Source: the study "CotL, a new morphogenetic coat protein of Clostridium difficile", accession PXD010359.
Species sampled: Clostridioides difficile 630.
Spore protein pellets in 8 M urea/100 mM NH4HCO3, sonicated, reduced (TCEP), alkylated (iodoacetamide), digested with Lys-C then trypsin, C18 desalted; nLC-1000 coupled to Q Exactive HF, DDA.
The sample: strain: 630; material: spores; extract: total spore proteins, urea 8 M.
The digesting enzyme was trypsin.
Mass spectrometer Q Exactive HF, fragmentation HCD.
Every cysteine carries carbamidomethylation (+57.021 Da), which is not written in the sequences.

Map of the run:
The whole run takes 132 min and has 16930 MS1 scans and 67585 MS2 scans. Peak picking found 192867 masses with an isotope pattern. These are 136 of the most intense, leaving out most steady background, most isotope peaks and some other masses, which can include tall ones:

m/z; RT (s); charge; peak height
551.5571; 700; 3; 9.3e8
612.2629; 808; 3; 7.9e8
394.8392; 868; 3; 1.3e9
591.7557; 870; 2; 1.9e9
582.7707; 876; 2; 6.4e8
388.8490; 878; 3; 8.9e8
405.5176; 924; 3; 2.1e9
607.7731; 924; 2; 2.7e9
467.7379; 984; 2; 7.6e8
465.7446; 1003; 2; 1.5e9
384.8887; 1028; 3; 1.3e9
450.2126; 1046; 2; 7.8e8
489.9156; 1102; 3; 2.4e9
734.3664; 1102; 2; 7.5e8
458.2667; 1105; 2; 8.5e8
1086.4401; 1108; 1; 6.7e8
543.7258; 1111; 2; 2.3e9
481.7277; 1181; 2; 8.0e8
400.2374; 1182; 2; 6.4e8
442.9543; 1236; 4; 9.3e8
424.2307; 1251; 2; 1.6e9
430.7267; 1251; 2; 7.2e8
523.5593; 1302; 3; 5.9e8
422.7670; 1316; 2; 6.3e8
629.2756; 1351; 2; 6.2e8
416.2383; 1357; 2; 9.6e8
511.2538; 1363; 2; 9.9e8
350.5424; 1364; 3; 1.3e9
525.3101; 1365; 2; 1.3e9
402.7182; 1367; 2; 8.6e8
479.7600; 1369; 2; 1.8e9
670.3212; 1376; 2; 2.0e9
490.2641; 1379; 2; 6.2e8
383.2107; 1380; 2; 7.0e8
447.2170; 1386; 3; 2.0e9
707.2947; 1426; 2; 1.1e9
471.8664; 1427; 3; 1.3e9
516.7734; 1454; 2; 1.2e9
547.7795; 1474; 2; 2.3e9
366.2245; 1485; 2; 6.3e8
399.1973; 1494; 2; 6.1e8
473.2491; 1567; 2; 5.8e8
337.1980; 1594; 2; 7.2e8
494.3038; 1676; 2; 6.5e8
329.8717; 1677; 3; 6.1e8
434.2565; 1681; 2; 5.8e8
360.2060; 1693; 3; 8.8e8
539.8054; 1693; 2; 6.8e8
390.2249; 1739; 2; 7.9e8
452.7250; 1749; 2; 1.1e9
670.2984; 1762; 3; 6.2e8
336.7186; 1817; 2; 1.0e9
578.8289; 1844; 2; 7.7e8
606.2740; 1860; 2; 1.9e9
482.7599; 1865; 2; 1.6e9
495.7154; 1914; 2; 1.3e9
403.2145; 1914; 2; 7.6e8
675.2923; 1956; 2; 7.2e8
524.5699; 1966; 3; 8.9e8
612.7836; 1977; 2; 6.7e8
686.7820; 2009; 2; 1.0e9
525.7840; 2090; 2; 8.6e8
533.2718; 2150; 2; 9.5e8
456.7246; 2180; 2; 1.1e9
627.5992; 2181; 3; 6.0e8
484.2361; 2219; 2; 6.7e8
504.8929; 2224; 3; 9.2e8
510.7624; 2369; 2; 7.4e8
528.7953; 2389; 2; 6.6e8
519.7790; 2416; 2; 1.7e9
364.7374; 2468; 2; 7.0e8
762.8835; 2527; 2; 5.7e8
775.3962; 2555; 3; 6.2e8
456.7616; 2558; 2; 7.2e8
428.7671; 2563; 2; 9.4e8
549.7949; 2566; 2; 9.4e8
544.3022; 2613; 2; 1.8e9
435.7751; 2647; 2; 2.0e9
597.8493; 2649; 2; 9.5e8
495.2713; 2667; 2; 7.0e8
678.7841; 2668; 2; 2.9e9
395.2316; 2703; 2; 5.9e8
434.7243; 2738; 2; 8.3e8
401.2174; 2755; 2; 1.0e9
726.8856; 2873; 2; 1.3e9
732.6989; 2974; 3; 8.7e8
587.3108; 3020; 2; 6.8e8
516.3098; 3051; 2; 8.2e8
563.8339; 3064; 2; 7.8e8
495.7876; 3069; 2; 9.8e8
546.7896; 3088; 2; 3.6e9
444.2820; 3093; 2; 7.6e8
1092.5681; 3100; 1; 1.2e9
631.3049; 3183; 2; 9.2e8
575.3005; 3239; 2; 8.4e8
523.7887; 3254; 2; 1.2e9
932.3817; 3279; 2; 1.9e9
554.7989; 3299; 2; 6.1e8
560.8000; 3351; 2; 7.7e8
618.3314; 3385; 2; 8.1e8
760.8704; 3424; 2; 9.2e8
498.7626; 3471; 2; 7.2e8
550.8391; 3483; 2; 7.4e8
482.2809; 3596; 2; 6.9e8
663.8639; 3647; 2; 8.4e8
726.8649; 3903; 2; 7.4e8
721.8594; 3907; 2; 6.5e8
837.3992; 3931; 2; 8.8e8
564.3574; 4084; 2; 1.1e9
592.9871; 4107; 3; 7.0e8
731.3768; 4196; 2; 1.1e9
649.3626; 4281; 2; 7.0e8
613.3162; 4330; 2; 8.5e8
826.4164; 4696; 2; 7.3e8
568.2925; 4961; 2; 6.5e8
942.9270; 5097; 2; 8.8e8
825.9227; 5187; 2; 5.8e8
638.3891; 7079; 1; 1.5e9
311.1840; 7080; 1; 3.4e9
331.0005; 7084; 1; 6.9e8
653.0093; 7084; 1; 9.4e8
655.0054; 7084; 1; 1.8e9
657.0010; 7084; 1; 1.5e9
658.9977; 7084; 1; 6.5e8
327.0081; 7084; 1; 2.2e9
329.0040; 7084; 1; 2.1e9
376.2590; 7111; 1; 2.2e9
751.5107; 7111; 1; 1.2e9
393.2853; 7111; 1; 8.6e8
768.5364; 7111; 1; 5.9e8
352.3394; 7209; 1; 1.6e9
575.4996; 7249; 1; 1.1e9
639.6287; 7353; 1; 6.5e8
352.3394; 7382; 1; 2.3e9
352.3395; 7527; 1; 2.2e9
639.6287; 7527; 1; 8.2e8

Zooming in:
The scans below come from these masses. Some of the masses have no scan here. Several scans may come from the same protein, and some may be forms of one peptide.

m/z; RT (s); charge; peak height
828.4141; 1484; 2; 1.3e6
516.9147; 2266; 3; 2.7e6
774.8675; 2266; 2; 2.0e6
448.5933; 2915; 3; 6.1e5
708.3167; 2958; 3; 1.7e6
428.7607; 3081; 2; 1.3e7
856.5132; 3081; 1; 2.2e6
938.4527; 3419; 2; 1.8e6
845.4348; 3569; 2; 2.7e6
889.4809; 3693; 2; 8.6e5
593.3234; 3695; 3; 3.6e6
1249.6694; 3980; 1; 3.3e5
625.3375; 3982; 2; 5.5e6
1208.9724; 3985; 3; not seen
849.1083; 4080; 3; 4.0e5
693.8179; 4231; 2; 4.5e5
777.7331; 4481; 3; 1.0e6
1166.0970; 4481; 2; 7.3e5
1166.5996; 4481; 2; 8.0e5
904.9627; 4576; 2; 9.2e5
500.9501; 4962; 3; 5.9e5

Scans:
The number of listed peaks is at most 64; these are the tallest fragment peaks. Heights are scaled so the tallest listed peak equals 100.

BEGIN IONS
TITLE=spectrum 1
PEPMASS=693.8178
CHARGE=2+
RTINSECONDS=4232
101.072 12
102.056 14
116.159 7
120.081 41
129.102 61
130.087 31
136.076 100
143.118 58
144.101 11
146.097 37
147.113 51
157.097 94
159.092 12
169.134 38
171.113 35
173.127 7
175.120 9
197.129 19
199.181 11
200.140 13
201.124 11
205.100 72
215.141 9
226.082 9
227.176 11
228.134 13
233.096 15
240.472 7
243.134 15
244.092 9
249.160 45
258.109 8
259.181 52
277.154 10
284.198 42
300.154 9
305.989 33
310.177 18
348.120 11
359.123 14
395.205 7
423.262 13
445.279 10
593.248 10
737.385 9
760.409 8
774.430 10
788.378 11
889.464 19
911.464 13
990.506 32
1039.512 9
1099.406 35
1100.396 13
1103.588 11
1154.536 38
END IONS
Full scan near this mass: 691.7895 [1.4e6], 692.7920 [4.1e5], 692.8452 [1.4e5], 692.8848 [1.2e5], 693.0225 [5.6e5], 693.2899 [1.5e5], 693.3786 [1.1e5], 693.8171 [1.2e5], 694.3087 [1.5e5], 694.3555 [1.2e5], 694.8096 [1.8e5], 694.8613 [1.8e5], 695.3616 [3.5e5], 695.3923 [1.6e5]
Assigned peaks:
y1+ +K	147.113
y2+ +Y	310.177
y3+ +L	423.262
y7+	911.464
y8+ +Q	1039.512
y9+ +D	1154.536
b2+ +TM	233.096
b3+ +D	348.120
y1-H2O+	129.102
y1-NH3+	130.087
a2+	205.100
int(DQD)	359.123
imm Q	101.072
imm E	102.056
imm Y	136.076
Leading candidate: TMDQDLMELYK (0.99)
From: Twitching motility protein PilT (CD630_35050, Q181A4)

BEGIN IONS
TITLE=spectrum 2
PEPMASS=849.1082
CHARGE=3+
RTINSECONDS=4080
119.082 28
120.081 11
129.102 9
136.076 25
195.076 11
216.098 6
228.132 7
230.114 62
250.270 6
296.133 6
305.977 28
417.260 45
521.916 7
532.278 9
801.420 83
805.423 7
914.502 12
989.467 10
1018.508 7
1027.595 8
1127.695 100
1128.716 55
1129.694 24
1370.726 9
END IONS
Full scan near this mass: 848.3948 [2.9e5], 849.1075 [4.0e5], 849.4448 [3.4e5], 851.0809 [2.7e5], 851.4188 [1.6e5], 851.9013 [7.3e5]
Assigned peaks:
y4+	417.260
y5+ +D	532.278
y8+ +PTA	801.420
y9+ +L	914.502
y10+ +L	1027.595
y13+ +SQQ	1370.726
b2+ +TQ	230.114
Leading candidate: TQLSTVCEGVVSQQLLPTADGKGR selected as M+1 (0.90)
From: Twitching motility protein PilT (CD630_35050, Q181A4)

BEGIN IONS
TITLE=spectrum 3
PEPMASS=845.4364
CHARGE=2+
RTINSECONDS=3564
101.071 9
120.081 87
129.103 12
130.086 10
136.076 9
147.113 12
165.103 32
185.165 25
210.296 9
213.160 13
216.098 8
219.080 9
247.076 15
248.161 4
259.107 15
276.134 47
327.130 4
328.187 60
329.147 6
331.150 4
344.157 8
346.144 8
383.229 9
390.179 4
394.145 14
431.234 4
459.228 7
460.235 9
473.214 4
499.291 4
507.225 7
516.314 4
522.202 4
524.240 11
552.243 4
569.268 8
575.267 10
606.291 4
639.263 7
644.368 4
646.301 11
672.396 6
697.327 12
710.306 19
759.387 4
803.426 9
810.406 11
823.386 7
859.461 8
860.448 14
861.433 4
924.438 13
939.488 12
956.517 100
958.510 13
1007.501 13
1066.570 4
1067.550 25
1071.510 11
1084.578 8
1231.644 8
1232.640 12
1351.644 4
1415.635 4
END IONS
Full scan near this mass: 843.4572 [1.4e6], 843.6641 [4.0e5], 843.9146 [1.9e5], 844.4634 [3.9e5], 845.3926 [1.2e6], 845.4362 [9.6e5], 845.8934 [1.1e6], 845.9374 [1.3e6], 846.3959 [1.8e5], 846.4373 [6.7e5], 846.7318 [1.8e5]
Assigned peaks:
y1+ +K	147.113
y4+ +QQI	516.314
y5+ +Q	644.368
y7+ +SQ	859.461
y8+ +P	956.517
y9+ +Q	1084.578
y10+ +F	1231.644
b2+ +IV	213.160
b3+ +D	328.187
b4+ +M	459.228
b5+ +F	606.291
y1-H2O+	129.103
y1-NH3+	130.086
y4-NH3+	499.291
y8-NH3+	939.488
y9-H2O+	1066.570
y9-NH3+	1067.550
a2+	185.165
a4+	431.234
int(SQ)	216.098
int(DM-CO)	219.080
int(DM)	247.076
int(SQQ)	344.157
int(VDM)	346.144
int(DMF)	394.145
int(DMFQ)	522.202
int(PSQQQ)	569.268
int(PSQQQQ)	697.327
imm Q	101.071
imm F	120.081
y10+ isotope	1232.640
Leading candidate: IVDMFQPSQQQQIK (0.99)
From: Twitching motility protein PilT (CD630_35050, Q181A4)
Apparently also in the isolation window: FQNTQFTIADM(ox)ETK/2 at m/z 845.39, with y2+ 248.161, b2+ 276.134, b3+ 390.179, y4+ 524.240, y5+ 639.263, y6+ 710.306, y7+ 823.386, y8+ 924.438, y9+ 1071.510

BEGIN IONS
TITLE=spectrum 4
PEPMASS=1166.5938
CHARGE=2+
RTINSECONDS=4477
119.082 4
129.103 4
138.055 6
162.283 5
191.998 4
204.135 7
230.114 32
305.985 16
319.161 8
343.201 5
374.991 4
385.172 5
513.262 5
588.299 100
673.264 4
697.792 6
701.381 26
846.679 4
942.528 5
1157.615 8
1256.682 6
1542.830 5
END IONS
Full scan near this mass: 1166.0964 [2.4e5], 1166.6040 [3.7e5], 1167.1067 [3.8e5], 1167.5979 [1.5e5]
Assigned peaks:
y2+ +GK	204.135
y3+ +D	319.161
y6+ +PTA	588.299
y7+ +L	701.381
y9+ +QL	942.528
y11+ +SQ	1157.615
y12+ +V	1256.682
b2+ +TQ	230.114
b3+ +L	343.201
y1-H2O+	129.103
b5-H2O+	513.262
int(PTAD)	385.172
Leading candidate: TQLSTVCEGVVSQQLLPTADGK selected as M+1 (0.90)
From: Twitching motility protein PilT (CD630_35050, Q181A4)

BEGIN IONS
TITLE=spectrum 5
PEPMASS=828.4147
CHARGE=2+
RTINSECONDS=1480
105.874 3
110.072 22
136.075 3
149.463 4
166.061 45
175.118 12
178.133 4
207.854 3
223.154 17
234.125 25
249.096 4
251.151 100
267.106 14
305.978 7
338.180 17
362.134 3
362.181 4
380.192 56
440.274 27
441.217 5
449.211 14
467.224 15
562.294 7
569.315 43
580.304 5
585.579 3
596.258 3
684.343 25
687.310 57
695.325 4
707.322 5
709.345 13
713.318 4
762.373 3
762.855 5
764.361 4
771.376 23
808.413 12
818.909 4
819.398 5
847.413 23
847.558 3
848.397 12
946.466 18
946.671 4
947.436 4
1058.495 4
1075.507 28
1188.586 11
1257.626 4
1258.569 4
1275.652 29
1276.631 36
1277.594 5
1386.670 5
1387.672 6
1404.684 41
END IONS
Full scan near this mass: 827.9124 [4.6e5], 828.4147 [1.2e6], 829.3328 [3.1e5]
Assigned peaks: -
Leading candidate: no peptide assigned

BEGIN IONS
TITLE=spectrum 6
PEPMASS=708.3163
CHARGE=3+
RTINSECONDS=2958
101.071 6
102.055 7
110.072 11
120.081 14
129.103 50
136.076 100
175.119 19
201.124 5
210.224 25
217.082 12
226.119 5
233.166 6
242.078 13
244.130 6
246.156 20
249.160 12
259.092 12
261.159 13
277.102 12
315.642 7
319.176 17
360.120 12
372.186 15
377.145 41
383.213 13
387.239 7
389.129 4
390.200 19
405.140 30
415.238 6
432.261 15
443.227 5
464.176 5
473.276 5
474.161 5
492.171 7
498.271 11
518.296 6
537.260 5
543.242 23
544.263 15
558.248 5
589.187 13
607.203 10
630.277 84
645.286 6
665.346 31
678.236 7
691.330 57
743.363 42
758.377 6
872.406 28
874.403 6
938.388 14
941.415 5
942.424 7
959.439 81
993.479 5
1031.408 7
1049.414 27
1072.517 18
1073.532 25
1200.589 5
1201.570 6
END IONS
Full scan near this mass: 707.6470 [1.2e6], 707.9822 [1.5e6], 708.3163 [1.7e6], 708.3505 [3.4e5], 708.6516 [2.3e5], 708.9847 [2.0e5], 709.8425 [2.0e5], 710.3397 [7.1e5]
Assigned peaks: -
Leading candidate: no reliable match

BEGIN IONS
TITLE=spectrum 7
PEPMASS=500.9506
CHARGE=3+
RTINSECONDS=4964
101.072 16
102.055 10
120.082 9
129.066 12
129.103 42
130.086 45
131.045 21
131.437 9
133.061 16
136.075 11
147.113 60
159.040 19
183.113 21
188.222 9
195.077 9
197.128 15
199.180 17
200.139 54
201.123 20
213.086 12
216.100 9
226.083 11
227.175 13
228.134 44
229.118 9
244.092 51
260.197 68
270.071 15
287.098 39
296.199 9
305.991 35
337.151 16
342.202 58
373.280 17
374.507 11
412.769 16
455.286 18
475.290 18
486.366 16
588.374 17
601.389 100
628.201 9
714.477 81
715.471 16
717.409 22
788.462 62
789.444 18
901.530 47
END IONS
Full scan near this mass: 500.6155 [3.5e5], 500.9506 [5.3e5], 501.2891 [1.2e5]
Assigned peaks: -
Leading candidate: none found

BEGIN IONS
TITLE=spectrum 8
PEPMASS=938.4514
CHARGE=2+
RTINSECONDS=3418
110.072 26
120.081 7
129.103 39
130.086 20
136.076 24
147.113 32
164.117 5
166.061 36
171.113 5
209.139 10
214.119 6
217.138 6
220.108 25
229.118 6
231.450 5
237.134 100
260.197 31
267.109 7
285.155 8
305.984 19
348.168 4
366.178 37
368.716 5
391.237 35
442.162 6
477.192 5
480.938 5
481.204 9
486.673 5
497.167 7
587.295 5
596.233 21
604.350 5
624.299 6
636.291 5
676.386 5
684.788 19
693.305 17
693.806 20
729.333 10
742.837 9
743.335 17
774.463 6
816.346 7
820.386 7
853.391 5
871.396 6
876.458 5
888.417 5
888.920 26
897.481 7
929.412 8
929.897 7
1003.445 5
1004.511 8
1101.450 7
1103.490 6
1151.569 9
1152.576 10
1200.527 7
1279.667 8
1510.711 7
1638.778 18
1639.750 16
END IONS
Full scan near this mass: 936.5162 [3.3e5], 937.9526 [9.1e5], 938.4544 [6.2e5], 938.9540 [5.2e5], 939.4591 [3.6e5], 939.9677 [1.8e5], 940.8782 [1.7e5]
Assigned peaks: -
Leading candidate: no confident match

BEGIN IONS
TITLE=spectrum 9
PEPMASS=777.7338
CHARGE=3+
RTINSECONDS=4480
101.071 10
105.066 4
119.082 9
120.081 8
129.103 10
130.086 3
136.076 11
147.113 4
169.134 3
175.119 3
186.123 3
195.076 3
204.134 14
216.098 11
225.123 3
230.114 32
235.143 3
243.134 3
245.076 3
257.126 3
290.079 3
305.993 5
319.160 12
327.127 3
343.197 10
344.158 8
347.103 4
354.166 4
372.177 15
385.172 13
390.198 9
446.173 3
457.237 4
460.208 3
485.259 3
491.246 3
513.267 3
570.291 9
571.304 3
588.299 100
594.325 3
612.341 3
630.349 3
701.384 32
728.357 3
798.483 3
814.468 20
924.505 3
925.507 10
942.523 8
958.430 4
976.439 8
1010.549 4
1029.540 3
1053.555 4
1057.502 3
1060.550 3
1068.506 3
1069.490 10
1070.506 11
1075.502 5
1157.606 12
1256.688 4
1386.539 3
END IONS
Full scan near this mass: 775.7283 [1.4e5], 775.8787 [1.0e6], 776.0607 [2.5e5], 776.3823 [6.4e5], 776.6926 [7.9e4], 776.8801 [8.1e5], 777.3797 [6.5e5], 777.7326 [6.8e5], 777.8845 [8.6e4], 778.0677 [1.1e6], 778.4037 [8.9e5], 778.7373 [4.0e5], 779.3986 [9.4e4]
Assigned peaks:
y1+ +K	147.113
y2+ +G	204.134
y3+ +D	319.160
y4+ +A	390.198
y5+ +T	491.246
y6+ +P	588.299
y7+ +L	701.384
y8+ +L	814.468
y9+ +Q	942.523
y11+ +SQ	1157.606
y12+ +V	1256.688
b2+ +TQ	230.114
b3+ +L	343.197
b6+ +STV	630.349
b9+ +CEG	976.439
b10+ +V	1075.502
y1-H2O+	129.103
y1-NH3+	130.086
y2-H2O+	186.123
y6-H2O+	570.291
y9-H2O+	924.505
y9-NH3+	925.507
y10-NH3+	1053.555
b5-H2O+	513.267
b6-H2O+	612.341
b9-H2O+	958.430
b10-H2O+	1057.502
int(SQ)	216.098
int(QQ)	257.126
int(CE)	290.079
int(SQQ)	344.158
int(CEG)	347.103
int(PTAD)	385.172
int(VCEG)	446.173
int(SQQL)	457.237
imm Q	101.071
Leading candidate: TQLSTVCEGVVSQQLLPTADGK (0.99)
From: Twitching motility protein PilT (CD630_35050, Q181A4)

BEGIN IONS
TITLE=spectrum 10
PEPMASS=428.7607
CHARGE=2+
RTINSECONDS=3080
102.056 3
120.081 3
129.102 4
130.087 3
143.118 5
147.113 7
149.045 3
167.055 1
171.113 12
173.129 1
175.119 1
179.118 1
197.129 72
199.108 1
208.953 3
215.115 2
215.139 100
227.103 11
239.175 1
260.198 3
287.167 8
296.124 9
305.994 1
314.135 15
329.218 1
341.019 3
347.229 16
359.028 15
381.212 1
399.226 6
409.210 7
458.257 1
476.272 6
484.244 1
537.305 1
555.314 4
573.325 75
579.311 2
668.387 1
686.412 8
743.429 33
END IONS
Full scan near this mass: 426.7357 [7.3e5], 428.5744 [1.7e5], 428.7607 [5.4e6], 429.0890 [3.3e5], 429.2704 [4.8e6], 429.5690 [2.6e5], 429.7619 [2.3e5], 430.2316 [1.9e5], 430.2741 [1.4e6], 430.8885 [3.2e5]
Assigned peaks:
y1+ +K	147.113
y2+ +I	260.198
y3+ +S	347.229
y4+ +E	476.272
y5+ +P	573.325
y5++	287.167
y6+ +L	686.412
y7+ +G	743.429
b2+ +LG	171.113
y1-H2O+	129.102
y1-NH3+	130.087
y3-H2O+	329.218
y4-H2O+	458.257
y5-H2O+	555.314
b6-H2O+	579.311
a2+	143.118
int(PE-CO)	199.108
int(PE)	227.103
int(PES-H2O)	296.124
int(PES)	314.135
imm E	102.056
Leading candidate: LGLPESIK (0.99)
From: Twitching motility protein PilT (CD630_35050, Q181A4)

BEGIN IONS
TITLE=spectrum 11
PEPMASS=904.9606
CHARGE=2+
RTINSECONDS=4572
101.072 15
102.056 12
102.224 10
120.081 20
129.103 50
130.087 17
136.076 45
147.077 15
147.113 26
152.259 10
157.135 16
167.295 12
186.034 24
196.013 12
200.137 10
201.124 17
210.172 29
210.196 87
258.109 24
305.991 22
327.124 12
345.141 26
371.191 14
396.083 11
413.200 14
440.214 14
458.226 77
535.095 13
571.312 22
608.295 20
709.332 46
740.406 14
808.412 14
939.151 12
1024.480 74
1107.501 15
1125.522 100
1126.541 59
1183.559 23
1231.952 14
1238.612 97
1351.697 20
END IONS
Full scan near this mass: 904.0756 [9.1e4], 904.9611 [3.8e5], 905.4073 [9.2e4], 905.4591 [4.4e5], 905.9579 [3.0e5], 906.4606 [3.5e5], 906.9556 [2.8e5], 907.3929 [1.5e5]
Assigned peaks:
y1+ +K	147.113
y5+	608.295
y6+ +T	709.332
y7+ +V	808.412
y9+ +SE	1024.480
y10+ +T	1125.522
y11+ +L	1238.612
y12+ +I	1351.697
b2+ +LS	201.124
b4+ +EQ	458.226
b5+ +I	571.312
y1-H2O+	129.103
y1-NH3+	130.087
b4-H2O+	440.214
int(EQ)	258.109
int(SEQ)	345.141
int(EQI)	371.191
imm Q	101.072
imm E	102.056
Leading candidate: LSEQILTSEVTMQMAK (0.99)
From: Twitching motility protein PilT (CD630_35050, Q181A4)

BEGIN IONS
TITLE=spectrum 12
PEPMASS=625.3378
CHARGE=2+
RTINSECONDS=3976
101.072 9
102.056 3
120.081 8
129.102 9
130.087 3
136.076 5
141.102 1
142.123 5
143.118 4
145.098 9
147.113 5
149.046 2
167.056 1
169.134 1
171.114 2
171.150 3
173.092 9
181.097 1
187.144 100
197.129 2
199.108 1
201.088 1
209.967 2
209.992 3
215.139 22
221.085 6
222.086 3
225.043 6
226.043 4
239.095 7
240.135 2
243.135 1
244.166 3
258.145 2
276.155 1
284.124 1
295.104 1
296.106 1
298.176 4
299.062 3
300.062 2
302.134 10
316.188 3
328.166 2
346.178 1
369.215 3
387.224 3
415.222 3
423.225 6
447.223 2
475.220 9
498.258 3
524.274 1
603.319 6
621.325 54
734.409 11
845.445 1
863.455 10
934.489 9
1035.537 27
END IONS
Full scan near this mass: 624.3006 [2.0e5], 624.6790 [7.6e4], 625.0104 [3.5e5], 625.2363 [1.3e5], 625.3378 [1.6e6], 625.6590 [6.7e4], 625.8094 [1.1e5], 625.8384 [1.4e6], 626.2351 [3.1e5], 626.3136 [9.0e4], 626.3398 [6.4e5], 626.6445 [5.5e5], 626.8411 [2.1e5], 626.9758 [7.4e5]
Assigned peaks:
y1+ +K	147.113
y2+ +E	276.155
y3+ +F	423.225
y4+ +T	524.274
y5+ +P	621.325
y6+ +I	734.409
y7+ +E	863.455
y8+ +A	934.489
y9+ +T	1035.537
b2+ +TI	215.139
b3+ +T	316.188
b4+ +A	387.224
y1-H2O+	129.102
y1-NH3+	130.087
y2-H2O+	258.145
y5-H2O+	603.319
y7-H2O+	845.445
b2-H2O+	197.129
b3-H2O+	298.176
b4-H2O+	369.215
b5-H2O+	498.258
a2+	187.144
int(TA-CO)	145.098
int(PT-CO)	171.114
int(TA)	173.092
int(PT-H2O)	181.097
int(PT)	199.108
int(AE)	201.088
int(EI)	243.135
int(TAE-H2O)	284.124
int(TAE)	302.134
int(PTF-H2O)	328.166
int(PTF)	346.178
int(ITAE)	415.222
int(PTFE)	475.220
imm E	102.056
imm F	120.081
Leading candidate: TITAEIPTFEK (0.99)
From: Twitching motility protein PilT (CD630_35050, Q181A4)

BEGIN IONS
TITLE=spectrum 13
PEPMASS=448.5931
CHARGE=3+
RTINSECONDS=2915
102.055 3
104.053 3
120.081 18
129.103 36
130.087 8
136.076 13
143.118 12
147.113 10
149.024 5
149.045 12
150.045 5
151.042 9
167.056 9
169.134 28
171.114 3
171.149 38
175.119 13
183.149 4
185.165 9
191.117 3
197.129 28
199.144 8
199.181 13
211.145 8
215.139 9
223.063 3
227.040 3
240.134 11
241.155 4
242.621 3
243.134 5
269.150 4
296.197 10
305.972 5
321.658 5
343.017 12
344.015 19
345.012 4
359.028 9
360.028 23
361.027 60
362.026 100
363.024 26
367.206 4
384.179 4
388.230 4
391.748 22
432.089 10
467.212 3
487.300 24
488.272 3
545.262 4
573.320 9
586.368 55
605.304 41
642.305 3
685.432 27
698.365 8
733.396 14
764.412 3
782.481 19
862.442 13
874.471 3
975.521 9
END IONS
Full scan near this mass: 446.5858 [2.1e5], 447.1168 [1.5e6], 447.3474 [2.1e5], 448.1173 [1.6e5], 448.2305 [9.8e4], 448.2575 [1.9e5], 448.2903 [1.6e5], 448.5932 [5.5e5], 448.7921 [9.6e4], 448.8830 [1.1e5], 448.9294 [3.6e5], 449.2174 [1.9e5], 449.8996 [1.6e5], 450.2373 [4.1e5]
Assigned peaks:
y1+ +R	175.119
y5+	605.304
y6+ +K	733.396
y6++	367.206
y7+ +E	862.442
y8+ +I	975.521
y8++	488.272
y10++ +GI	573.320
b2+ +VV	199.144
a2+	171.149
imm E	102.055
imm F	120.081
Leading candidate: VVGIIEKPGFER (0.85)
From: ABC-type transport system, permease protein (CD630_14670, Q18BY6)
Apparently also in the isolation window: IPVVVVNR/2 at m/z 448.29, with b2+ 211.145, y3+ 388.230, y4+ 487.300, y5+ 586.368, y6+ 685.432

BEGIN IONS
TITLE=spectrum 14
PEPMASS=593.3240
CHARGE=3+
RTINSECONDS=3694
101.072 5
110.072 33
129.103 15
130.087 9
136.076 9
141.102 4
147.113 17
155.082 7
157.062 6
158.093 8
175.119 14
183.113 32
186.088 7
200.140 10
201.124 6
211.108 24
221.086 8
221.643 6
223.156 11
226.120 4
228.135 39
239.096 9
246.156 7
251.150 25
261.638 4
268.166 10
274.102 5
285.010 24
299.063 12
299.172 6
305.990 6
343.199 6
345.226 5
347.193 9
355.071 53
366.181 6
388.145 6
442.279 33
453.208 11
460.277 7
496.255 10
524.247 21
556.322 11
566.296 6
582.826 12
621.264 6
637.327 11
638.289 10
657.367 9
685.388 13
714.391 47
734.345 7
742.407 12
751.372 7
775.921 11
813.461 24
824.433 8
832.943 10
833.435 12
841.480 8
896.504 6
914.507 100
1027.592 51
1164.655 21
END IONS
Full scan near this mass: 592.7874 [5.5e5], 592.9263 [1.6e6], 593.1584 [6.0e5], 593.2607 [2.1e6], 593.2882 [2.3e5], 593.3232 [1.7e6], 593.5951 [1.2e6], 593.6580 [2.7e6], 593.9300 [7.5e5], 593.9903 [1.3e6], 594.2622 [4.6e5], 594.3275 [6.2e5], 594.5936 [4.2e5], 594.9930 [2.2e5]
Assigned peaks:
y1+ +R	175.119
y2+ +A	246.156
y3+ +V	345.226
y4+ +P	442.279
y4++	221.643
y5+ +N	556.322
y6+ +T	657.367
y7+ +G	714.391
y8+ +V	813.461
y9+ +T	914.507
y10+ +I	1027.592
y11+ +H	1164.655
y11++	582.826
y15++	775.921
y16++ +N	832.943
b2+ +LN	228.135
b3+ +A	299.172
b7+	751.372
y1-NH3+	158.093
y9-H2O+	896.504
y16-NH3++	824.433
b2-NH3+	211.108
b7-NH3+	734.345
a2+	200.140
int(TV-H2O)	183.113
int(NA)	186.088
int(TV)	201.124
int(IH-CO)	223.156
int(IH)	251.150
int(PVA)	268.166
int(ASD)	274.102
int(DIH)	366.181
int(NASD)	388.145
int(SDIH)	453.208
imm H	110.072
Leading candidate: LNASDIHITVGTNPVAR (0.99)
From: Twitching motility protein PilT (CD630_35050, Q181A4)

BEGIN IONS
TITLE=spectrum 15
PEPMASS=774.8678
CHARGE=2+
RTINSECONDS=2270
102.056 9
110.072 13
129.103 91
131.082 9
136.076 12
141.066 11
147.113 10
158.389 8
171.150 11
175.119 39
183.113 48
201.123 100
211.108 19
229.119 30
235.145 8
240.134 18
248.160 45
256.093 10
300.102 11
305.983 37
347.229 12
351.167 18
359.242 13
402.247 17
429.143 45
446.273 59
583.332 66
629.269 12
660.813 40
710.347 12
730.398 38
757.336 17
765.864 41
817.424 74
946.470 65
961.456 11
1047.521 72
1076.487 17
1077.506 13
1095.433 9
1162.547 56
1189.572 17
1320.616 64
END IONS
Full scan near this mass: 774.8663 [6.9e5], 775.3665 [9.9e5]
Assigned peaks:
y1+ +R	175.119
y3+ +AL	359.242
y4+ +S	446.273
y5+ +H	583.332
y6+ +F	730.398
y7+ +S	817.424
y8+ +E	946.470
y9+ +T	1047.521
y10+ +D	1162.547
y12+ +GT	1320.616
y12++	660.813
y13++ +V	710.347
b2+ +EV	229.119
b2-H2O+	211.108
a1+	102.056
a2+	201.123
precursor-H2O++	765.864
imm H	110.072
Leading candidate: EVGTDTESFHSALR (0.99)
From: Twitching motility protein PilT (CD630_35050, Q181A4)

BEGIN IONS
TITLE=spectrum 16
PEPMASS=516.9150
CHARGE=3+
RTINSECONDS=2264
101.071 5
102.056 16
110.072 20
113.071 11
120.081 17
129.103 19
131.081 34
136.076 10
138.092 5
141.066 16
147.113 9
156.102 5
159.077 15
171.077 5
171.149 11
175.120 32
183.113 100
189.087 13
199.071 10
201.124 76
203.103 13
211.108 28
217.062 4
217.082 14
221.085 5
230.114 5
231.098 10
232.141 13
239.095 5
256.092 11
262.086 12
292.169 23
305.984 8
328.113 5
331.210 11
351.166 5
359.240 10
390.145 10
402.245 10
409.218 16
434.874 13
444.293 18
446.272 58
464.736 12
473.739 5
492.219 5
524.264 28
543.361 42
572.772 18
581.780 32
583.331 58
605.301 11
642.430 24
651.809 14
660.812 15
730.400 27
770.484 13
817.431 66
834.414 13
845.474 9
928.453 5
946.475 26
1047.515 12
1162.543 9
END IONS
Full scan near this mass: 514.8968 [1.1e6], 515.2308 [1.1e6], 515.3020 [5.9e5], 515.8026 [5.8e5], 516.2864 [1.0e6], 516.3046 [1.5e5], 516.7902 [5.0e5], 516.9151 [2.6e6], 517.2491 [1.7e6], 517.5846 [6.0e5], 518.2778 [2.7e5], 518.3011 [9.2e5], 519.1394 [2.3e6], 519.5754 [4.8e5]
Same neutral mass as scan 15, in a different charge state and at about the same time. Shared peaks include that scan's y4+, y5+, y6+, y7+, y8+, y9+, y10+ and y12++.
Assigned peaks:
y1+ +R	175.120
y3+ +AL	359.240
y4+ +S	446.272
y5+ +H	583.331
y5++	292.169
y6+ +F	730.400
y7+ +S	817.431
y7++	409.218
y8+ +E	946.475
y8++	473.739
y9+ +T	1047.515
y9++	524.264
y10+ +D	1162.543
y10++	581.780
y12++ +GT	660.812
y8-H2O++	464.736
y10-H2O++	572.772
y12-H2O++	651.809
b2-H2O+	211.108
a1+	102.056
a2+	201.124
int(GT-CO)	131.081
int(GT-H2O)	141.066
int(GT)	159.077
int(TD-CO)	189.087
int(TD-H2O)	199.071
int(TE-CO)	203.103
int(TD)	217.082
int(TE)	231.098
imm H	110.072
imm F	120.081
Leading candidate: EVGTDTESFHSALR (0.99)
From: Twitching motility protein PilT (CD630_35050, Q181A4)
Apparently also in the isolation window: M(ox)NQVVLVGR/2 at m/z 516.29, with y2+ 232.141, b2+ 262.086, y3+ 331.210, b3+ 390.145, y4+ 444.293, y5+ 543.361, y6+ 642.430, y7+ 770.484

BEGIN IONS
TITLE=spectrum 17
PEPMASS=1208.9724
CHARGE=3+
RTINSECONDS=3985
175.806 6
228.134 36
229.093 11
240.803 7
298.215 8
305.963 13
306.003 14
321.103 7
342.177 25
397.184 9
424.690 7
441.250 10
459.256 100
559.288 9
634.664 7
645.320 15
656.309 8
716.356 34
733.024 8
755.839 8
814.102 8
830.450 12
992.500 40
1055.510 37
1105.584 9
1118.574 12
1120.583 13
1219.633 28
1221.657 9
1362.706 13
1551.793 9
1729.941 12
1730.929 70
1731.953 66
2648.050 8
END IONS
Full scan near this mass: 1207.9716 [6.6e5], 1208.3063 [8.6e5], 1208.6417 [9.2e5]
Assigned peaks: -
Leading candidate: unidentified

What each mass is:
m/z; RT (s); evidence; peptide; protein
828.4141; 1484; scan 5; no label; -
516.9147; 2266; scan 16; EVGTDTESFHSALR; Twitching motility protein PilT (Q181A4)
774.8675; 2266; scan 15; EVGTDTESFHSALR; Twitching motility protein PilT (Q181A4)
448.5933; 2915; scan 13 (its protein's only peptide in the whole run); VVGIIEKPGFER; ABC-type transport system, permease protein (Q18BY6) (rests on one peptide)
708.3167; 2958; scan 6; no label; -
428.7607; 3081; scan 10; LGLPESIK; Twitching motility protein PilT (Q181A4)
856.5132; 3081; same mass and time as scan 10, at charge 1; LGLPESIK; Twitching motility protein PilT (Q181A4)
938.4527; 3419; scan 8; no label; -
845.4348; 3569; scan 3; IVDMFQPSQQQQIK; Twitching motility protein PilT (Q181A4)
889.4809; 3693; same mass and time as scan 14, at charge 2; LNASDIHITVGTNPVAR; Twitching motility protein PilT (Q181A4)
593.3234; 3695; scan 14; LNASDIHITVGTNPVAR; Twitching motility protein PilT (Q181A4)
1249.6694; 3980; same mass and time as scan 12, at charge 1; TITAEIPTFEK; Twitching motility protein PilT (Q181A4)
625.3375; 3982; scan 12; TITAEIPTFEK; Twitching motility protein PilT (Q181A4)
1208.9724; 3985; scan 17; no label; -
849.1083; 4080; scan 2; TQLSTVCEGVVSQQLLPTADGKGR selected as M+1; Twitching motility protein PilT (Q181A4)
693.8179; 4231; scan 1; TMDQDLMELYK; Twitching motility protein PilT (Q181A4)
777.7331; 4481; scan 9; TQLSTVCEGVVSQQLLPTADGK; Twitching motility protein PilT (Q181A4)
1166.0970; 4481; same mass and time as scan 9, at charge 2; TQLSTVCEGVVSQQLLPTADGK; Twitching motility protein PilT (Q181A4)
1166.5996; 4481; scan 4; TQLSTVCEGVVSQQLLPTADGK selected as M+1; Twitching motility protein PilT (Q181A4)
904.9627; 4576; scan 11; LSEQILTSEVTMQMAK; Twitching motility protein PilT (Q181A4)
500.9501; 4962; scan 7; no label; -

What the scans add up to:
- Scans 1, 2, 3, 4, 9, 10, 11, 12, 14, 15 and 16: 9 peptides of Twitching motility protein PilT (CD630_35050, Q181A4). These scans cover residues 13-29, 37-52, 98-116, 177-190, 240-277 and 316-326 of its 360 residues.